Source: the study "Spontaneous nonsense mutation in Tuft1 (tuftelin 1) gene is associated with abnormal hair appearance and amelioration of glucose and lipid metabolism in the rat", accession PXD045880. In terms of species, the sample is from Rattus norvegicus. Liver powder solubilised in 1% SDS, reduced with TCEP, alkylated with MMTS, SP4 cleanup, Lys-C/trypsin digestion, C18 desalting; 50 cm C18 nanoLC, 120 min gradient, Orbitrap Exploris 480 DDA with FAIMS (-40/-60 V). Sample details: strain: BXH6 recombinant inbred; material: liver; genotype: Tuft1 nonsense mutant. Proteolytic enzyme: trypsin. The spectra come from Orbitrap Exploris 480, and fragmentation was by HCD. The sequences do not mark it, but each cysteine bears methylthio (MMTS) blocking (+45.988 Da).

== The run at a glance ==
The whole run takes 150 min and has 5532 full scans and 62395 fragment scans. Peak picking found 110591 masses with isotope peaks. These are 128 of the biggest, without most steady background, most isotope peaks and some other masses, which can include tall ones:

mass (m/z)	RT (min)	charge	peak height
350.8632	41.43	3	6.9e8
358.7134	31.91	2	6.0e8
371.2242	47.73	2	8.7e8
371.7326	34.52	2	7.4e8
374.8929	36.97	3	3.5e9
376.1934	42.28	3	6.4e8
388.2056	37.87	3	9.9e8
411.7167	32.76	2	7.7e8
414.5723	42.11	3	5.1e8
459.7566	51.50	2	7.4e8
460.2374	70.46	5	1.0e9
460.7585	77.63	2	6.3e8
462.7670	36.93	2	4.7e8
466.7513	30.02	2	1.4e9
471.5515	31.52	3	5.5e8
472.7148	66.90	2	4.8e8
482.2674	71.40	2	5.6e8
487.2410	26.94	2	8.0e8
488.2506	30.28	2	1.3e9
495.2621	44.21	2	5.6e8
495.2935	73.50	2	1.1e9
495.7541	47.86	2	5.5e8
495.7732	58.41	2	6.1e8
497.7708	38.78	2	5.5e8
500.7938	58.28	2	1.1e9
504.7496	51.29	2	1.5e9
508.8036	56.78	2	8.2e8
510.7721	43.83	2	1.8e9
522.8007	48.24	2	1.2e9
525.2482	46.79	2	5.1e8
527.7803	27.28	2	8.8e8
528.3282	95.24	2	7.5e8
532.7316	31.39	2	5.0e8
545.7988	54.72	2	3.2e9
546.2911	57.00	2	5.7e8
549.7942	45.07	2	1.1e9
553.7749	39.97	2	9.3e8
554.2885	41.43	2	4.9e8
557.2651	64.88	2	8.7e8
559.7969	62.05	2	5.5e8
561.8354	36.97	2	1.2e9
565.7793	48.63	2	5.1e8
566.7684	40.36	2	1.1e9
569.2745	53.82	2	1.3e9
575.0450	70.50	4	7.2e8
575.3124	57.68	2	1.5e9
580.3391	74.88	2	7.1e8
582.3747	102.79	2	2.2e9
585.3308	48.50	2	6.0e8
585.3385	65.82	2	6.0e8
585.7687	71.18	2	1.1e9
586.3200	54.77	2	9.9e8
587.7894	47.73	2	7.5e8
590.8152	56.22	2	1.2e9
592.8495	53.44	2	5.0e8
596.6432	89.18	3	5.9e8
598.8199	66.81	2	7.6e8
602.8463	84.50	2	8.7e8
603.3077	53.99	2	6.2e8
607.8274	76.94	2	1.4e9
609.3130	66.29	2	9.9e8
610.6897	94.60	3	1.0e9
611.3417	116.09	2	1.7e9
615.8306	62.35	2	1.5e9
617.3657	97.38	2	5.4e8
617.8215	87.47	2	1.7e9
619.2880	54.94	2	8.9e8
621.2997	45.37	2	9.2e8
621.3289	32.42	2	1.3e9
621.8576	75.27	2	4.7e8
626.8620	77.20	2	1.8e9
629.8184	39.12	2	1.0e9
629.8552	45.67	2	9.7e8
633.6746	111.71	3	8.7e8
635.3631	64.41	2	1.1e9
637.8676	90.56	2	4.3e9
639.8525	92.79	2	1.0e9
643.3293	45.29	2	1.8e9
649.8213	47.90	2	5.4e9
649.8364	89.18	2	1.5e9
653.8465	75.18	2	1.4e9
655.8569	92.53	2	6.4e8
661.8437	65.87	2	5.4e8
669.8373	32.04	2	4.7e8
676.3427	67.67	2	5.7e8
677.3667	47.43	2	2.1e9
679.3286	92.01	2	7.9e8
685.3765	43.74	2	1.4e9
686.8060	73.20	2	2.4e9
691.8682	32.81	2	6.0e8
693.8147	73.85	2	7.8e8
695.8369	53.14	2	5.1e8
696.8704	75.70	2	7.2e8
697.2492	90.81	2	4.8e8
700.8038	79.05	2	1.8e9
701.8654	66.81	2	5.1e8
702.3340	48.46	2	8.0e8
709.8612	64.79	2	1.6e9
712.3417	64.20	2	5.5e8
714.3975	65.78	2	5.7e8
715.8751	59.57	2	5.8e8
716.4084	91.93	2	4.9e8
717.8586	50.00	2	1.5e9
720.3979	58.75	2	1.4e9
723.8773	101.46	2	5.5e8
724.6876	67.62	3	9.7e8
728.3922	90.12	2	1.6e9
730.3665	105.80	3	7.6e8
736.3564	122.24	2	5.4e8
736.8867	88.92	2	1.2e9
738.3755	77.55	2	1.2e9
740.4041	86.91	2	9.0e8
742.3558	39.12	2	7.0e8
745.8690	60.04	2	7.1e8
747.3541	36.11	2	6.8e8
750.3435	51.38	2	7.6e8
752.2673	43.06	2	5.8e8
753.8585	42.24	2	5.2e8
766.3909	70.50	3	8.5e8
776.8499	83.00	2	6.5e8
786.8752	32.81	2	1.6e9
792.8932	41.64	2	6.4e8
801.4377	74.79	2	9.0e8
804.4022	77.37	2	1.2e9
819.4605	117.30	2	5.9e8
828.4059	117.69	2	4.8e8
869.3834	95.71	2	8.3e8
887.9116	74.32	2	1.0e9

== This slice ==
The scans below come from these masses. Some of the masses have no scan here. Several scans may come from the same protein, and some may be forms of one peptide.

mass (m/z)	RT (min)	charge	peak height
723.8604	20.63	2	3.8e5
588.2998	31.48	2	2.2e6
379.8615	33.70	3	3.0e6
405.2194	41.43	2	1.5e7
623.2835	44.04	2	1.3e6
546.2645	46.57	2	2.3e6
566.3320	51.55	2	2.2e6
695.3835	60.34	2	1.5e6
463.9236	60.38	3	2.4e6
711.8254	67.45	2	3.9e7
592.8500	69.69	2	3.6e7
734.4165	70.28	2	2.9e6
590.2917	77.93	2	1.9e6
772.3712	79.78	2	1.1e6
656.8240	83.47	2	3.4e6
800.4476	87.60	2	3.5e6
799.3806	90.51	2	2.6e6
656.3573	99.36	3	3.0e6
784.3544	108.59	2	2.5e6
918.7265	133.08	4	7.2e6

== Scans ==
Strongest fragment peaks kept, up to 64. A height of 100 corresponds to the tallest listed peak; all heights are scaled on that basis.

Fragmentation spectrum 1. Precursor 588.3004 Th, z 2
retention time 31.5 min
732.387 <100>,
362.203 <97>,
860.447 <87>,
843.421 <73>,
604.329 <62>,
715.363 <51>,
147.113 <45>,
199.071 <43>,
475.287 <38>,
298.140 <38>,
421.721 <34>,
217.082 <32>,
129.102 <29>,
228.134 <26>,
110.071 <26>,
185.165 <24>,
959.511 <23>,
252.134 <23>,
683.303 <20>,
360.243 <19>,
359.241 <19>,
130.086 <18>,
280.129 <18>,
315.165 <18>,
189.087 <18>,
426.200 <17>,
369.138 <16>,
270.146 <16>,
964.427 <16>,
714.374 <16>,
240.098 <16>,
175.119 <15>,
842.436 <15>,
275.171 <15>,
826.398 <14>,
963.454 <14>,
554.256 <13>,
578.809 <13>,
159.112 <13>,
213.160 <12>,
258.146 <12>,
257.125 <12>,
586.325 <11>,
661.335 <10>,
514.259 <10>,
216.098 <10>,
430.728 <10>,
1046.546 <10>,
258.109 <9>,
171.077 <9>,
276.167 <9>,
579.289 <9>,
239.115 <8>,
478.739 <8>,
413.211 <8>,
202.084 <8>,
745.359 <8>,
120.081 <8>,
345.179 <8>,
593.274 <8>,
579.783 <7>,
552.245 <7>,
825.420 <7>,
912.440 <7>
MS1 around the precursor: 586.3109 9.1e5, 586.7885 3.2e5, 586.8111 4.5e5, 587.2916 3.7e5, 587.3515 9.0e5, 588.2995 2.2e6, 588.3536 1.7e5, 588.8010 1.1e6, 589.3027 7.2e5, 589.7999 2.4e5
Ions assigned:
y1-18: 129.102
y1-17: 130.086
y1: 147.113
a2: 189.087
b2-18: 199.071
internal-SQ: 216.098
b2: 217.082
internal-VQ: 228.134
internal-QE-18: 240.098
internal-QQ: 257.125
internal-QE: 258.109
y2-17: 258.146
y2: 275.171
b3-18: 298.140
internal-SVQ: 315.165
y3-17: 345.179
y3: 362.203
y7-18^2+: 421.721
b4-18: 426.200
y7^2+: 430.728
y4: 475.287
b5-18: 554.256
precursor-18^2+: 579.289
precursor-17^2+: 579.783
y5-18: 586.325
y5: 604.329
b6-18: 683.303
y6-18: 714.374
y6-17: 715.363
y6: 732.387
y7-18: 842.436
y7-17: 843.421
y7: 860.447
y8: 959.511
y9: 1046.546
Top candidate: ESVQQEISQK - almost certain, 99%
Protein: Titin (Ttn, A0A8I5ZUN3)

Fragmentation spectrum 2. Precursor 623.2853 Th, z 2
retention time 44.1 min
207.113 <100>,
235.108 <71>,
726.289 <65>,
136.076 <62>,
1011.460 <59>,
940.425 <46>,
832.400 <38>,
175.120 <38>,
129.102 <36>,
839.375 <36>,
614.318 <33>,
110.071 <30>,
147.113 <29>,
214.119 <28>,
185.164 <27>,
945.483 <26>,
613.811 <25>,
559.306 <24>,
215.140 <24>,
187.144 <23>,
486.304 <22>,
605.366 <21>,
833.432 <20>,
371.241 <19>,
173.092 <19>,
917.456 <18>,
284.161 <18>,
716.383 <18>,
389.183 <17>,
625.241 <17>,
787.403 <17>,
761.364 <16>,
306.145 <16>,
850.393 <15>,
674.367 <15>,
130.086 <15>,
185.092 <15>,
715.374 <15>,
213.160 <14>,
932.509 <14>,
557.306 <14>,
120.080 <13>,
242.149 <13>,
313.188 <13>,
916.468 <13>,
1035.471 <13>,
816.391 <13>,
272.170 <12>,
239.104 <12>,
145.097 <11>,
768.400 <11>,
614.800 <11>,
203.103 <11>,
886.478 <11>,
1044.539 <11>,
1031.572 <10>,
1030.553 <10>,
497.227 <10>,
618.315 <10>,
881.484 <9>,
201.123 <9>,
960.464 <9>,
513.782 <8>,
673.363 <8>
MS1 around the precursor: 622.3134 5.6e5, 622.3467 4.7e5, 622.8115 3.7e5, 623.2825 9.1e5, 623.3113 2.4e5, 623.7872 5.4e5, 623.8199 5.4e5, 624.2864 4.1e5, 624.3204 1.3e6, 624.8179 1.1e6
Ions assigned:
y1-18: 129.102
y1-17: 130.086
imm Y: 136.076
internal-AT-28: 145.097
y1: 147.113
internal-AT: 173.092
internal-TI-28: 187.144
a2: 207.113
internal-TI: 215.140
b2: 235.108
b3: 306.145
b4-18: 389.183
y9-18^2+: 497.227
y5: 625.241
y6: 726.289
y7: 839.375
y8: 940.425
y9: 1011.460
Top candidate: AYATITNNCTK - almost certain, 99%
Protein: Titin (Ttn, A0A8I5ZUN3)

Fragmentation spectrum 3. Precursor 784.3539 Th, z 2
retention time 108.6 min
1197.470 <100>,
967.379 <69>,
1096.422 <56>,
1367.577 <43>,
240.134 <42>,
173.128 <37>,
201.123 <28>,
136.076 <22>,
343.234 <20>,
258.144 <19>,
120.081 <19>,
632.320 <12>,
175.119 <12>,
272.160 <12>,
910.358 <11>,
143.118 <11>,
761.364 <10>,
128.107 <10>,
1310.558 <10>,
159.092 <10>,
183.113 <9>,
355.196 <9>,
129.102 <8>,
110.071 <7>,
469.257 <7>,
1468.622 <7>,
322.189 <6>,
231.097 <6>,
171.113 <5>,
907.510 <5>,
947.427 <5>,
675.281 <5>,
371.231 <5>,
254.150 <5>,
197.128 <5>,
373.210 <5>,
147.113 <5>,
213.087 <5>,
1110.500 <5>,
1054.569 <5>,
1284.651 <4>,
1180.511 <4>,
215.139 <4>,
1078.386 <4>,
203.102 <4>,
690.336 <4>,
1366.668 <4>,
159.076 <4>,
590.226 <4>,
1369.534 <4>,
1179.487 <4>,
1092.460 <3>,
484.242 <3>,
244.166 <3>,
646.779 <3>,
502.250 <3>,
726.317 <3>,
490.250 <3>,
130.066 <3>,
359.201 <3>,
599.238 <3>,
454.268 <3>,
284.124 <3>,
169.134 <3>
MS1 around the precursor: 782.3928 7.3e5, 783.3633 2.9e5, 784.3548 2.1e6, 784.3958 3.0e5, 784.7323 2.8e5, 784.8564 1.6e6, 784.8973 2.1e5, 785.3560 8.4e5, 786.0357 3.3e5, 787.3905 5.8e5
Ions assigned:
imm F: 120.081
imm Y: 136.076
internal-GL-28: 143.118
internal-TG: 159.076
internal-GL: 171.113
a2: 173.128
y1: 175.119
b2-18: 183.113
internal-LT-18: 197.128
b2: 201.123
internal-TE-28: 203.102
internal-TE-18: 213.087
internal-LT: 215.139
internal-TE: 231.097
b3-18: 240.134
internal-TGL-18: 254.150
b3: 258.144
internal-TGL: 272.160
y2: 322.189
a4: 343.234
b4: 371.231
internal-TGLT: 373.210
b5-18: 454.268
y3: 469.257
y9^2+: 599.238
y4: 632.320
y10-18^2+: 646.779
y11-18^2+: 675.281
y5: 761.364
y6: 910.358
y7: 967.379
y8: 1096.422
y9: 1197.470
y10: 1310.558
y11: 1367.577
y12: 1468.622
Top candidate: VTGLTEGCEYFFR - almost certain, 99%
Protein: Titin (Ttn, A0A8I5ZUN3)

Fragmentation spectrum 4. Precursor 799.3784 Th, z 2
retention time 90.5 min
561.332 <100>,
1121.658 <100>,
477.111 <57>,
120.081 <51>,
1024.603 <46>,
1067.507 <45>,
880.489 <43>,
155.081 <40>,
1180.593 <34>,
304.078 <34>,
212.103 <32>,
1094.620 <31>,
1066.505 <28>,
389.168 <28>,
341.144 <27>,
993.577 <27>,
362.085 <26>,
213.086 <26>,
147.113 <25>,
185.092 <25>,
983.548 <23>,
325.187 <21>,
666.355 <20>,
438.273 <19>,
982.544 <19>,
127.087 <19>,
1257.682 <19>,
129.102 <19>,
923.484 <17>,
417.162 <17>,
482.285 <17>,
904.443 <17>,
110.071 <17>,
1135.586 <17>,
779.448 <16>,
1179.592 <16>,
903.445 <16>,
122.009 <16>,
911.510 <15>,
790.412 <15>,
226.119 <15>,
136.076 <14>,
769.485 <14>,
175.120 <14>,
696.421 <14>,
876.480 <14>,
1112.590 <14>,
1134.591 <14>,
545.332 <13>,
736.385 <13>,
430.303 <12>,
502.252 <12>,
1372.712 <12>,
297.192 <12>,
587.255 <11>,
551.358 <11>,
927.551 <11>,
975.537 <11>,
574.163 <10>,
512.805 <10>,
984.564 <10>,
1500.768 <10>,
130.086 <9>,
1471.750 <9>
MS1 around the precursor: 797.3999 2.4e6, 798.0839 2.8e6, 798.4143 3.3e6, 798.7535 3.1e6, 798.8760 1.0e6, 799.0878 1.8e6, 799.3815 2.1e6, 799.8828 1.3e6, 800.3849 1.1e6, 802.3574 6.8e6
Ions assigned:
y1-18: 129.102
y1-17: 130.086
y1: 147.113
a2: 185.092
b2: 213.086
b3: 362.085
b4: 477.111
y10^2+: 512.805
y11^2+: 561.332
b5: 574.163
y7: 769.485
y9: 927.551
y10: 1024.603
y11: 1121.658
Top candidate: DPCDPPGTPEAIIVK - highly likely, 90%
Protein: Titin (Ttn, A0A8I5ZUN3)
Probably co-isolated: PGGLLLGDEAPNFEANTTIGHIR/3 at m/z 798.08, with b2 155.081, y1 175.120, b3 212.103, b4 325.187, b5 438.273, y4 482.285, b6 551.358, y8 911.510, b10 923.484, y9 982.544

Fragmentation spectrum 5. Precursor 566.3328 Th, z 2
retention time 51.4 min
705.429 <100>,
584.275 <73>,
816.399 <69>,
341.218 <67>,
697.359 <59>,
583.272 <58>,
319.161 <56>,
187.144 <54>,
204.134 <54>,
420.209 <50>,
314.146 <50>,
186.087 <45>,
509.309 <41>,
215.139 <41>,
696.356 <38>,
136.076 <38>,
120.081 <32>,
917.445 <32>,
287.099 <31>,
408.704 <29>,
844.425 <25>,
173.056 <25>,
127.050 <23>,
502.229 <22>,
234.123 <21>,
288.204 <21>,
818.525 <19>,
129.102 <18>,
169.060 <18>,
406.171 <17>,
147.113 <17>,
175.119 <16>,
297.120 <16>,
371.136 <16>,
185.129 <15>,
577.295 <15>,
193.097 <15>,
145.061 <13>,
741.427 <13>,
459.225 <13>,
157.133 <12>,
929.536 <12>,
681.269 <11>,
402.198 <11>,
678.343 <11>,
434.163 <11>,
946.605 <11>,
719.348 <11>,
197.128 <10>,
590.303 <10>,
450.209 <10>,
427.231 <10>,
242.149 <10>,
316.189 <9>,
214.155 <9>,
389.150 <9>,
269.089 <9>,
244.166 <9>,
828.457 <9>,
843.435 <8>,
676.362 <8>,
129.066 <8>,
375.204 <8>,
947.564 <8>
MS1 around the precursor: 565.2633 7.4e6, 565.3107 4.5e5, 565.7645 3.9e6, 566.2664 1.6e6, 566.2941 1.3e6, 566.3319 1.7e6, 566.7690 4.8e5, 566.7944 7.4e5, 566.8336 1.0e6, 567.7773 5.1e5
Ions assigned:
y1-18: 129.102
y1: 147.113
b2-17: 169.060
b2: 186.087
y2: 244.166
b3-17: 297.120
b3: 314.146
y3: 341.218
b4: 427.231
y5: 509.309
y7: 705.429
Top candidate: GQQLPVPAPPK - almost certain, 99%
Protein: Titin (Ttn, A0A8I5ZUN3)
Probably co-isolated: TLTPEQWTR/2 at m/z 566.29, with y1 175.119, b2 215.139, b3 316.189, y4 590.303, y5 719.348, y6 816.399, y7 917.445

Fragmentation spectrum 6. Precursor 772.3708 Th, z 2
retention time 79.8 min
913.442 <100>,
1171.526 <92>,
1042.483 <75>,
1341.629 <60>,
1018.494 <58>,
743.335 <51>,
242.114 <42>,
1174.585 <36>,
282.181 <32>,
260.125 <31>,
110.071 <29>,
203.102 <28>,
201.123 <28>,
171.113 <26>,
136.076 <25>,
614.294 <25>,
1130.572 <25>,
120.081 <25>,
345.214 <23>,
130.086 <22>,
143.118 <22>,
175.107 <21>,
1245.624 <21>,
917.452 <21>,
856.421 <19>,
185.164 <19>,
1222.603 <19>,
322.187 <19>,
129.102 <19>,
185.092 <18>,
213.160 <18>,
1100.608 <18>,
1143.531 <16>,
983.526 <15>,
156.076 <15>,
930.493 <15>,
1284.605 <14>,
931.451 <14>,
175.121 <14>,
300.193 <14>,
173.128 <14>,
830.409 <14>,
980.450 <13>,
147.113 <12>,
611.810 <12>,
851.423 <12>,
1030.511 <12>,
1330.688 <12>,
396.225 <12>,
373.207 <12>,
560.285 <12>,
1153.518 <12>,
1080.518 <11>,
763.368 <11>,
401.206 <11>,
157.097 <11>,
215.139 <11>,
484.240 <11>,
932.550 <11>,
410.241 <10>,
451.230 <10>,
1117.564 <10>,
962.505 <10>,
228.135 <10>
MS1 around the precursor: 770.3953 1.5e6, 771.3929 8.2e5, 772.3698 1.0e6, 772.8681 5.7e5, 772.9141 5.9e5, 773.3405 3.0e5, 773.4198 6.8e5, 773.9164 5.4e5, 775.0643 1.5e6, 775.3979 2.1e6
Ions assigned:
imm F: 120.081
imm Y: 136.076
internal-GL-28: 143.118
internal-GL: 171.113
a2: 175.107
y1: 175.121
b2-18: 185.092
b2: 203.102
b3-18: 242.114
b3: 260.125
y2: 322.187
a4: 345.214
b4: 373.207
internal-TGLE: 401.206
y3: 451.230
b5-18: 484.240
y4: 614.294
y5: 743.335
precursor-18^2+: 763.368
y6: 856.421
y7: 913.442
y8: 1042.483
y9-18: 1153.518
y9: 1171.526
y10: 1284.605
y11: 1341.629
Top candidate: TTGLEEGIEYEFR - almost certain, 99%
Protein: Titin (Ttn, A0A8I5ZUN3)

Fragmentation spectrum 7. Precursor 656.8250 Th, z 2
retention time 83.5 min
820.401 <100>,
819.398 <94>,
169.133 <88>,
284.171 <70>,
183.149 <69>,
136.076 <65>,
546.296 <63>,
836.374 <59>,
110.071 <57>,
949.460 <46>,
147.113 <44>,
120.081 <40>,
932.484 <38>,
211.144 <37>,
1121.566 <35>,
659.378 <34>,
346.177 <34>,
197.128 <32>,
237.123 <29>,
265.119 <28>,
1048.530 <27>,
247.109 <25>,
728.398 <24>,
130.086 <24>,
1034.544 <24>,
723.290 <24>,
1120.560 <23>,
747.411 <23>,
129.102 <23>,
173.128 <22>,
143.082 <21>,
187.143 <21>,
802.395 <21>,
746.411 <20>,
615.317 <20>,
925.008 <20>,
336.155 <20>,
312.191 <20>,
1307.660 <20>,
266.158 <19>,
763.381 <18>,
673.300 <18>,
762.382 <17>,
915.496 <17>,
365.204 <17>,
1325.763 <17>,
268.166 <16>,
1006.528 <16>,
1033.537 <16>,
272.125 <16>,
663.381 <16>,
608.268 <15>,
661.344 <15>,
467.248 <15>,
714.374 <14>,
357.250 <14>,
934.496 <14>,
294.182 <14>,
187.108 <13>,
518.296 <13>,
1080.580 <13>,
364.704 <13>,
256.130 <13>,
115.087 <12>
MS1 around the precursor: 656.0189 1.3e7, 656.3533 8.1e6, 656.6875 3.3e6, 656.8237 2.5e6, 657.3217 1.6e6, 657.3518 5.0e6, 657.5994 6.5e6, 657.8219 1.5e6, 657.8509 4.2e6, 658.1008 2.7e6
Ions assigned:
imm Y: 136.076
a2: 237.123
b2-18: 247.109
b2: 265.119
b3-18: 346.177
y5: 608.268
y6: 723.290
b7-17: 802.395
y7: 836.374
y8: 949.460
y9: 1048.530
Top candidate: YTVILDNAVCR - almost certain, 99%
Protein: Titin (Ttn, A0A8I5ZUN3)

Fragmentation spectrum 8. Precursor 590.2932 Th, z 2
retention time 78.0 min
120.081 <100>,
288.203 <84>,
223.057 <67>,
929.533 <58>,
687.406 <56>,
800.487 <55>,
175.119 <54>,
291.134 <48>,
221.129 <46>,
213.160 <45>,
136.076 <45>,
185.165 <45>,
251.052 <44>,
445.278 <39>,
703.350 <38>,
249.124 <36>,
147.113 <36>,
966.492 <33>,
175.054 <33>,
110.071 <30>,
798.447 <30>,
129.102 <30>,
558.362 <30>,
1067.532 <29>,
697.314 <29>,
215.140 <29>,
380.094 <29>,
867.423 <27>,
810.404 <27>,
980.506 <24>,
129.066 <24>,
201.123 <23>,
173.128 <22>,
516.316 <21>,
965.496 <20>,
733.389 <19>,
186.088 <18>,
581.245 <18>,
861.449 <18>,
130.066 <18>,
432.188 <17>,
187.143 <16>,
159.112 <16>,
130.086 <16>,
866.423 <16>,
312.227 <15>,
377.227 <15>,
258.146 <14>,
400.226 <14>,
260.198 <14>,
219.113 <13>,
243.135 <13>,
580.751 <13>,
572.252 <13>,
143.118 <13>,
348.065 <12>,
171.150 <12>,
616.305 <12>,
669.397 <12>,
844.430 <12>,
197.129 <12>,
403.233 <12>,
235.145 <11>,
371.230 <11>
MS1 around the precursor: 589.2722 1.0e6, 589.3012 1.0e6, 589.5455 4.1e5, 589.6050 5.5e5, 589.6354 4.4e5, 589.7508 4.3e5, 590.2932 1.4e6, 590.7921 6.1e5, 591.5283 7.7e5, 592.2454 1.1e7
Ions assigned:
y1-18: 129.102
y1-17: 130.086
y1: 147.113
a2: 223.057
b2: 251.052
y2: 260.198
y3-17: 371.230
b3: 380.094
y4: 445.278
y5: 558.362
y6-18: 669.397
y6: 687.406
y7: 800.487
y8: 929.533
Top candidate: TCEIEIGQLK - almost certain, 99%
Protein: Titin (Ttn, A0A8I5ZUN3)

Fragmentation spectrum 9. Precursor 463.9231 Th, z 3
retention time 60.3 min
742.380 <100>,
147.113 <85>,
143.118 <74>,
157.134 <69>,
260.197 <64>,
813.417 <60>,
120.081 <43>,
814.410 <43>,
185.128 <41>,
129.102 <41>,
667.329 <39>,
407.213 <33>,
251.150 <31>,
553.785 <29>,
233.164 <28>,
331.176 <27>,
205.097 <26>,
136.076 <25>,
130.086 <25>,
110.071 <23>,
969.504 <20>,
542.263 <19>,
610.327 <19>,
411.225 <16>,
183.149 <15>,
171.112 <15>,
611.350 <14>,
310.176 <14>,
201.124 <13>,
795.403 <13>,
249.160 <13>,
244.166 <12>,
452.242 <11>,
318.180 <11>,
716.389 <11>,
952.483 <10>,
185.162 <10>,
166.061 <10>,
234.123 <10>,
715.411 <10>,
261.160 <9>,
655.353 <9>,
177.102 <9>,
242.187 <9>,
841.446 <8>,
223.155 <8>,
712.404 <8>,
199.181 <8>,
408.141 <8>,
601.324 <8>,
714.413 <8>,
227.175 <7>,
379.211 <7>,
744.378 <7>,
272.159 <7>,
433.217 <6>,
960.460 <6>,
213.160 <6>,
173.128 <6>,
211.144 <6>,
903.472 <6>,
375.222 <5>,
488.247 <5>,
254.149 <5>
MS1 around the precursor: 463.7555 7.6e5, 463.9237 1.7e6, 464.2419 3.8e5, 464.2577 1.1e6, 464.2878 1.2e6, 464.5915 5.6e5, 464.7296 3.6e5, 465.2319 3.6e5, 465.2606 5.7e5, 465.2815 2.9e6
Ions assigned:
imm H: 110.071
imm F: 120.081
y1-18: 129.102
y1-17: 130.086
a2: 143.118
y1: 147.113
b2: 171.112
y2-18: 242.187
y2: 260.197
internal-LHQ: 379.211
y9^2+: 553.785
y10-18^2+: 601.324
y10^2+: 610.327
y5: 611.350
y6: 712.404
y7: 841.446
y8-17: 952.483
y8: 969.504
Top candidate: AVLHQETGFFLK - almost certain, 99%
Protein: Antigen peptide transporter 1 (Tap1, P36370)

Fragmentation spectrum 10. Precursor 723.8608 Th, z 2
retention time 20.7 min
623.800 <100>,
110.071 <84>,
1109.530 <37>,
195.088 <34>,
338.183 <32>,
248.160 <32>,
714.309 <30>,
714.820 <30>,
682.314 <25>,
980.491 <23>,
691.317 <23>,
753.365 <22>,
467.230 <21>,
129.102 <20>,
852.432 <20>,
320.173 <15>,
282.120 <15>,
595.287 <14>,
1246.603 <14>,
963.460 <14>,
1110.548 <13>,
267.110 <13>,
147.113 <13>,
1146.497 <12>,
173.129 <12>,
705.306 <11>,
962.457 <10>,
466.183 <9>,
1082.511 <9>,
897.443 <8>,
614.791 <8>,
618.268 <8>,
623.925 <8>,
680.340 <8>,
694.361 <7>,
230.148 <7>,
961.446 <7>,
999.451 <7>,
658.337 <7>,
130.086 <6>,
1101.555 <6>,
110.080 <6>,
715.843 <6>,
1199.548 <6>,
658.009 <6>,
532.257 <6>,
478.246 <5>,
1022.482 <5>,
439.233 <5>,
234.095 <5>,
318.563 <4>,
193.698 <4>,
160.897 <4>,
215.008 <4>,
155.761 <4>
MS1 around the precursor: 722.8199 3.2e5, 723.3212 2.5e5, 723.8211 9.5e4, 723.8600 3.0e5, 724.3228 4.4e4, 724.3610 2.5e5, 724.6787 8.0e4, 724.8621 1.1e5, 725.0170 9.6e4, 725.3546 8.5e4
Ions assigned:
imm H: 110.071
y1-18: 129.102
y1-17: 130.086
y1: 147.113
a2: 173.129
y2-18: 230.148
y2: 248.160
internal-HE: 267.110
b3-18: 320.173
b3: 338.183
a4: 439.233
b4: 467.230
y4: 478.246
b5: 595.287
y11-18^2+: 614.791
y11^2+: 623.800
y12^2+: 680.340
b6: 694.361
y7: 753.365
y8: 852.432
y9-17: 963.460
y9: 980.491
y10: 1109.530
b11: 1199.548
y11: 1246.603
Top candidate: SIHEQVSSTTETK - almost certain, 99%
Protein: Titin (Ttn, A0A8I5ZUN3)

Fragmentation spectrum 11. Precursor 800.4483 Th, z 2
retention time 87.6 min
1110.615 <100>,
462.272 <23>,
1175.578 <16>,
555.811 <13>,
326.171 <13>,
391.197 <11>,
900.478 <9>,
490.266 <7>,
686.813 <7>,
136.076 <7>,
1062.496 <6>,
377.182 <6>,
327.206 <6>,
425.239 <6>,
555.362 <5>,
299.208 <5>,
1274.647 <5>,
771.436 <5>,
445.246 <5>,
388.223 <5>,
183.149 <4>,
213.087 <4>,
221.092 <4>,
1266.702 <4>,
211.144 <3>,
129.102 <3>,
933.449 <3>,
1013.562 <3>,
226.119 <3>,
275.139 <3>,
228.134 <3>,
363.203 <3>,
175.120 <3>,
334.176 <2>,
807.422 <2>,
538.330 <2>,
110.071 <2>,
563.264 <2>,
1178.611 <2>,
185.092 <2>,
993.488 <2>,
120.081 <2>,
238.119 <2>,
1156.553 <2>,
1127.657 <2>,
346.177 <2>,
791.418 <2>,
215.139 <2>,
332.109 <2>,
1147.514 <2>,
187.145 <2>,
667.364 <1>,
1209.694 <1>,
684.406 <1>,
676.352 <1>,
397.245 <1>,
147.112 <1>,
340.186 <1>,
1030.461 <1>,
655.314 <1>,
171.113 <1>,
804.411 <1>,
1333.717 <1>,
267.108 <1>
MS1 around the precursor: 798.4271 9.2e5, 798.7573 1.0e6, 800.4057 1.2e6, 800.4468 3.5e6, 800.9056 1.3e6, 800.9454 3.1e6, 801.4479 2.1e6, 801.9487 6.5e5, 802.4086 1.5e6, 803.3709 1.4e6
Ions assigned:
imm Y: 136.076
internal-GL: 171.113
y1: 175.120
internal-PI-28: 183.149
internal-PI: 211.144
b2: 221.092
internal-GLG: 228.134
b3: 334.176
internal-PIE: 340.186
a4: 363.203
b4: 391.197
a5: 462.272
b5: 490.266
y5-17: 538.330
y5: 555.362
y10^2+: 555.811
y6: 684.406
y7: 771.436
y8: 900.478
y9: 1013.562
y10: 1110.615
y11: 1209.694
y12: 1266.702
Top candidate: YGLGVPIESEPIVAR - highly likely, 90%
Protein: Titin (Ttn, A0A8I5ZUN3)
Probably co-isolated: DPLVLEEQLTADEK/2 at m/z 800.41, with y1 147.112, b2 213.087, b3 326.171, b4 425.239, y5 563.264, b6 667.364, y6 676.352, y7 804.411, y8 933.449, y9 1062.496, y10 1175.578, y11 1274.647

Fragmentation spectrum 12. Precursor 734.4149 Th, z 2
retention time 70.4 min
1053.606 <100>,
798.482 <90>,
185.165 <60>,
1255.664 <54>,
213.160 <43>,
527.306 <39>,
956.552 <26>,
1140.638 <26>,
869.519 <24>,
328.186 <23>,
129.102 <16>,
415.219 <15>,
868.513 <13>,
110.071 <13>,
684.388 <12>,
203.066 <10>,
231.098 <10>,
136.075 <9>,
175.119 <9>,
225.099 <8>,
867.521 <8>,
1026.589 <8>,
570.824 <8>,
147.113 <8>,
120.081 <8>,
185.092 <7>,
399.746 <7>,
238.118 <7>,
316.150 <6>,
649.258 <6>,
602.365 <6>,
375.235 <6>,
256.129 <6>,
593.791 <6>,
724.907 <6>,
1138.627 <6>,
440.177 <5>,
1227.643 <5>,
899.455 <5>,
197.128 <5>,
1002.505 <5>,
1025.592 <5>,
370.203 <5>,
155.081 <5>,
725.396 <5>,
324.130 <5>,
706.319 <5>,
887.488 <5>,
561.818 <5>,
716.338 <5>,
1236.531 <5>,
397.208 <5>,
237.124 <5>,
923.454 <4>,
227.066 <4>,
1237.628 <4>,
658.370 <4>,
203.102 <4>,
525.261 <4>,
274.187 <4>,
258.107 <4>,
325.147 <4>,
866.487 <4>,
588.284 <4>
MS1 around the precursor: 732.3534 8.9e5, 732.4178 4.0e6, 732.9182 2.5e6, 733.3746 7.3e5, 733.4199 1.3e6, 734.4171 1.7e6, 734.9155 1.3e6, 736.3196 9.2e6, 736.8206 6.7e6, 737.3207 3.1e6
Ions assigned:
y1: 175.119
internal-SP: 185.092
a2: 185.165
internal-PV: 197.128
internal-DS: 203.066
b2: 213.160
internal-PSA-18: 238.118
internal-PSA: 256.129
y2: 274.187
internal-LDS: 316.150
b3: 328.186
y3: 375.235
b4-18: 397.208
y7^2+: 399.746
b4: 415.219
y10^2+: 527.306
y11-18^2+: 561.818
y11^2+: 570.824
y5: 602.365
y7: 798.482
y8: 869.519
y9: 956.552
y10: 1053.606
y11: 1140.638
y12: 1255.664
Top candidate: VLDSPSAPVNLTVR - almost certain, 99%
Protein: Titin (Ttn, A0A8I5ZUN3)

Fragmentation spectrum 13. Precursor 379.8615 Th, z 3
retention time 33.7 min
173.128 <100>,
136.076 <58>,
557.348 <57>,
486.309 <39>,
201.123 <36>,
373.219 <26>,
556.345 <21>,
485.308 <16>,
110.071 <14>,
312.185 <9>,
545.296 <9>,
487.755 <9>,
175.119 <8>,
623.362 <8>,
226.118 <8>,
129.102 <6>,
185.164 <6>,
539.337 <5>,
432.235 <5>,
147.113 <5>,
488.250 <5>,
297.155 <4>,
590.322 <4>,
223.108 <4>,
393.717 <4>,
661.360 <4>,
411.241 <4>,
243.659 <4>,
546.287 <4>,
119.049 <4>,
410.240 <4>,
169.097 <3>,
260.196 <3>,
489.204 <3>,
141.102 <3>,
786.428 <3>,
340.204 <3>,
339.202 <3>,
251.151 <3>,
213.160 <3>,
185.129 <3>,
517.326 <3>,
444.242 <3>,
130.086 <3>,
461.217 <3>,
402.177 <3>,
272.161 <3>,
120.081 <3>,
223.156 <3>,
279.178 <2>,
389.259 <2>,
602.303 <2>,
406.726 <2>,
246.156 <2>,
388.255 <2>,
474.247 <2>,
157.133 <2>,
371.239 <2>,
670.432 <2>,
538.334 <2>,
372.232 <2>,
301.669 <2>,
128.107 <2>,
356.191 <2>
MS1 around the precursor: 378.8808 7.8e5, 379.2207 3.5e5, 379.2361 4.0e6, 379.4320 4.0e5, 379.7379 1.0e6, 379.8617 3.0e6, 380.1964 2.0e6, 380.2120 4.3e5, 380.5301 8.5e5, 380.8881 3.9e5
Ions assigned:
imm H: 110.071
imm Y: 136.076
y1: 175.119
a2: 223.108
y4^2+: 243.659
y5^2+: 312.185
y3-17: 356.191
y3: 373.219
y6^2+: 393.717
internal-TYH: 402.177
y7^2+: 444.242
y4: 486.309
y8^2+: 487.755
y5: 623.362
y6: 786.428
Top candidate: YSTYHIPTR - almost certain, 99%
Protein: Titin (Ttn, A0A8I5ZUN3)

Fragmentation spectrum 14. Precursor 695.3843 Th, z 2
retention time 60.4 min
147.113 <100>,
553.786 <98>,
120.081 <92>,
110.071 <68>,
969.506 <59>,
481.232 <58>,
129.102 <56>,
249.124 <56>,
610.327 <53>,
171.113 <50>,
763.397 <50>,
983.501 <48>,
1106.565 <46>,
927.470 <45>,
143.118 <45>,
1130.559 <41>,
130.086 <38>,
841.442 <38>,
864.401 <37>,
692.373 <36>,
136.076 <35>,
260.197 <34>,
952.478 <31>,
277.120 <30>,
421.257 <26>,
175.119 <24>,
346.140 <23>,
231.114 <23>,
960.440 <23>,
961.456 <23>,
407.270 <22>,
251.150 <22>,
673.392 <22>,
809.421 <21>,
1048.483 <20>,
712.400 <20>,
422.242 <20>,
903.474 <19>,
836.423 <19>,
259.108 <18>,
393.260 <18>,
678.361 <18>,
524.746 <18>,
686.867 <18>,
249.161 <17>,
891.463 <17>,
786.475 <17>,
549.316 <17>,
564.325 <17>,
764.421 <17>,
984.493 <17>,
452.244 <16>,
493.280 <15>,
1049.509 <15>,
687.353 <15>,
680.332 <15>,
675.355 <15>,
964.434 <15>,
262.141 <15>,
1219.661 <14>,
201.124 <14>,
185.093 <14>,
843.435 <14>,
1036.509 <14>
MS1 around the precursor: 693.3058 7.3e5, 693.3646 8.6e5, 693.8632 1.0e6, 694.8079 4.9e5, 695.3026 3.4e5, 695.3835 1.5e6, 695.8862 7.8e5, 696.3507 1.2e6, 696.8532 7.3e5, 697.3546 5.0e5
Same neutral mass as scan 9, in a different charge state and at about the same time. Shared peaks include scan 9's b2, y1, y2, y6, y7, y8, y9^2+ and y10^2+.
Ions assigned:
imm H: 110.071
imm F: 120.081
y1-18: 129.102
y1-17: 130.086
a2: 143.118
y1: 147.113
b2: 171.113
internal-LH: 251.150
y2: 260.197
a4: 393.260
y3: 407.270
b4: 421.257
b5: 549.316
y9^2+: 553.786
y10^2+: 610.327
b6: 678.361
precursor-17^2+: 686.867
y6: 712.400
b8: 836.423
y7: 841.442
y8-17: 952.478
y8: 969.506
b9: 983.501
y9: 1106.565
b10: 1130.559
y10: 1219.661
Top candidate: AVLHQETGFFLK - almost certain, 99%
Protein: Antigen peptide transporter 1 (Tap1, P36370)

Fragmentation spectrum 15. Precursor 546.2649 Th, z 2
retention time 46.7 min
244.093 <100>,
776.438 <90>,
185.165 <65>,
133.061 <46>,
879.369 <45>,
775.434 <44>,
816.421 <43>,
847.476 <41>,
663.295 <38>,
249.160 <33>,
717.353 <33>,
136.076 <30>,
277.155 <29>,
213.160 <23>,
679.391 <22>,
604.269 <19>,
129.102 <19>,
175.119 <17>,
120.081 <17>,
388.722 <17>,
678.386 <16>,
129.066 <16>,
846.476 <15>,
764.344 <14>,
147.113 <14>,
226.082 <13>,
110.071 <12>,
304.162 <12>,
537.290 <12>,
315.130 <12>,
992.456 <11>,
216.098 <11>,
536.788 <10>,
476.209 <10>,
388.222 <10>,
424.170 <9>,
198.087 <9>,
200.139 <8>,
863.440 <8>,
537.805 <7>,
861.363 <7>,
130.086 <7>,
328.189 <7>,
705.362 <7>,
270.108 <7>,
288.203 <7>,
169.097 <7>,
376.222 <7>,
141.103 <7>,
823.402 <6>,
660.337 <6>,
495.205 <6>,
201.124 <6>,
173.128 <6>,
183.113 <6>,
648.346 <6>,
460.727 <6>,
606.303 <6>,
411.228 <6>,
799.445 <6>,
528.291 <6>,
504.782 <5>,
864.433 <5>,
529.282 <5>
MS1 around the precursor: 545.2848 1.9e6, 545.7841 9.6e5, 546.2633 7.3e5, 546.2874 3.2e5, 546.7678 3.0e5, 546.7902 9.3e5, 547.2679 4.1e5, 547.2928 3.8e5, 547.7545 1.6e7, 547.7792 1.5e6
Ions assigned:
y1-18: 129.102
y1-17: 130.086
y1: 147.113
a2: 185.165
b2: 213.160
b3: 328.189
b4-18: 411.228
y3: 424.170
y4: 495.205
y6: 663.295
y7: 764.344
y8-18: 861.363
y8: 879.369
y9: 992.456
Top candidate: VLDTPAACQK - almost certain, 99%
Protein: Titin (Ttn, A0A8I5ZUN3)
Probably co-isolated: YLVIQGDER/2 at m/z 546.79, with y1 175.119, b2 277.155, y2 304.162, b3 376.222, y4 476.209, y5 604.269, y6 717.353, y7 816.421

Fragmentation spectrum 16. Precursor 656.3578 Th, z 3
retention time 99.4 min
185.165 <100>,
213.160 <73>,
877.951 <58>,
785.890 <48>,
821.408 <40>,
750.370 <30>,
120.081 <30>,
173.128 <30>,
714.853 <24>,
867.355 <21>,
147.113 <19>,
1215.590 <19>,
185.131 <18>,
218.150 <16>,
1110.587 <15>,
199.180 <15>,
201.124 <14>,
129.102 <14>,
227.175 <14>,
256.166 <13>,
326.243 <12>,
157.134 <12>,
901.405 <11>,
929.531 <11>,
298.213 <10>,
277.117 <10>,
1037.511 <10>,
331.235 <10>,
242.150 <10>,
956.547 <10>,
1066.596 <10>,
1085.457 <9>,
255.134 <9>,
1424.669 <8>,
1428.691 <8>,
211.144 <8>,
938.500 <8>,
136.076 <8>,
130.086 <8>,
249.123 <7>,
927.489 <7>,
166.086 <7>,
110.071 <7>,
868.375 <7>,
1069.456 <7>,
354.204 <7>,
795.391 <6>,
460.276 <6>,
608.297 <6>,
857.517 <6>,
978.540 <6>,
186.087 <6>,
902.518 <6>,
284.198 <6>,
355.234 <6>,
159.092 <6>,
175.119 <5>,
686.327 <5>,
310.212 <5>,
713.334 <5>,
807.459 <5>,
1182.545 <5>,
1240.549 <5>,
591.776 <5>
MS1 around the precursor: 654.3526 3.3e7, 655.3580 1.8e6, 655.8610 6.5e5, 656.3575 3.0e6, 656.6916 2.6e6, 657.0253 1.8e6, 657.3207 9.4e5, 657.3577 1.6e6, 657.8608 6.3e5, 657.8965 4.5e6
Ions assigned:
imm H: 110.071
y1-18: 129.102
y1-17: 130.086
y1: 147.113
a2: 185.165
internal-AGG: 186.087
internal-LL-28: 199.180
y2-17: 201.124
b2: 213.160
y2: 218.150
internal-LL: 227.175
internal-LAA: 256.166
internal-VLA: 284.198
b3: 326.243
y3: 331.235
internal-VLAA: 355.234
y4: 460.276
y10^2+: 608.297
y13^2+: 714.853
y14^2+: 750.370
y15^2+: 785.890
y16^2+: 821.408
y17^2+: 877.951
y18^2+: 927.489
y8: 929.531
y9: 1066.596
y10: 1215.590
y13: 1428.691
Top candidate: IVLAAAGGVCHNELLELAK - almost certain, 99%
Protein: Mitochondrial-processing peptidase subunit beta (Pmpcb, Q03346)

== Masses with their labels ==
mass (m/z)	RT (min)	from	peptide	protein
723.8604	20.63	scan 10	SIHEQVSSTTETK	Ttn
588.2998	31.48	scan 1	ESVQQEISQK	Ttn
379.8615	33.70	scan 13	YSTYHIPTR	Ttn
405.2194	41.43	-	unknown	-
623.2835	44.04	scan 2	AYATITNNCTK	Ttn
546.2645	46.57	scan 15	VLDTPAACQK	Ttn
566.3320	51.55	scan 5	GQQLPVPAPPK	Ttn
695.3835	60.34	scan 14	AVLHQETGFFLK	Tap1
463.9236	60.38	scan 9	AVLHQETGFFLK	Tap1
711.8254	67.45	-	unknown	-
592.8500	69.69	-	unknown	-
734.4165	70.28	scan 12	VLDSPSAPVNLTVR	Ttn
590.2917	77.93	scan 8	TCEIEIGQLK	Ttn
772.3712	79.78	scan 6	TTGLEEGIEYEFR	Ttn
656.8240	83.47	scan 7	YTVILDNAVCR	Ttn
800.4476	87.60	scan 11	YGLGVPIESEPIVAR	Ttn
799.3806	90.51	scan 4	DPCDPPGTPEAIIVK	Ttn
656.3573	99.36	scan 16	IVLAAAGGVCHNELLELAK	Pmpcb
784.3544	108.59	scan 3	VTGLTEGCEYFFR	Ttn
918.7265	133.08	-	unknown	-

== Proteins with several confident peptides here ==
- Scans 1, 2, 3, 4, 5, 6, 7, 8, 10, 11, 12, 13 and 15: 13 peptides of Titin (Ttn, A0A8I5ZUN3). These scans cover residues 21253-21265, 22727-22739, 23844-23858, 25520-25533, 25569-25579, 27687-27696, 27842-27851, 27959-27969, 29545-29559, 32485-32493, 33034-33044, 33138-33150 and 33343-33352 of its 33800 residues.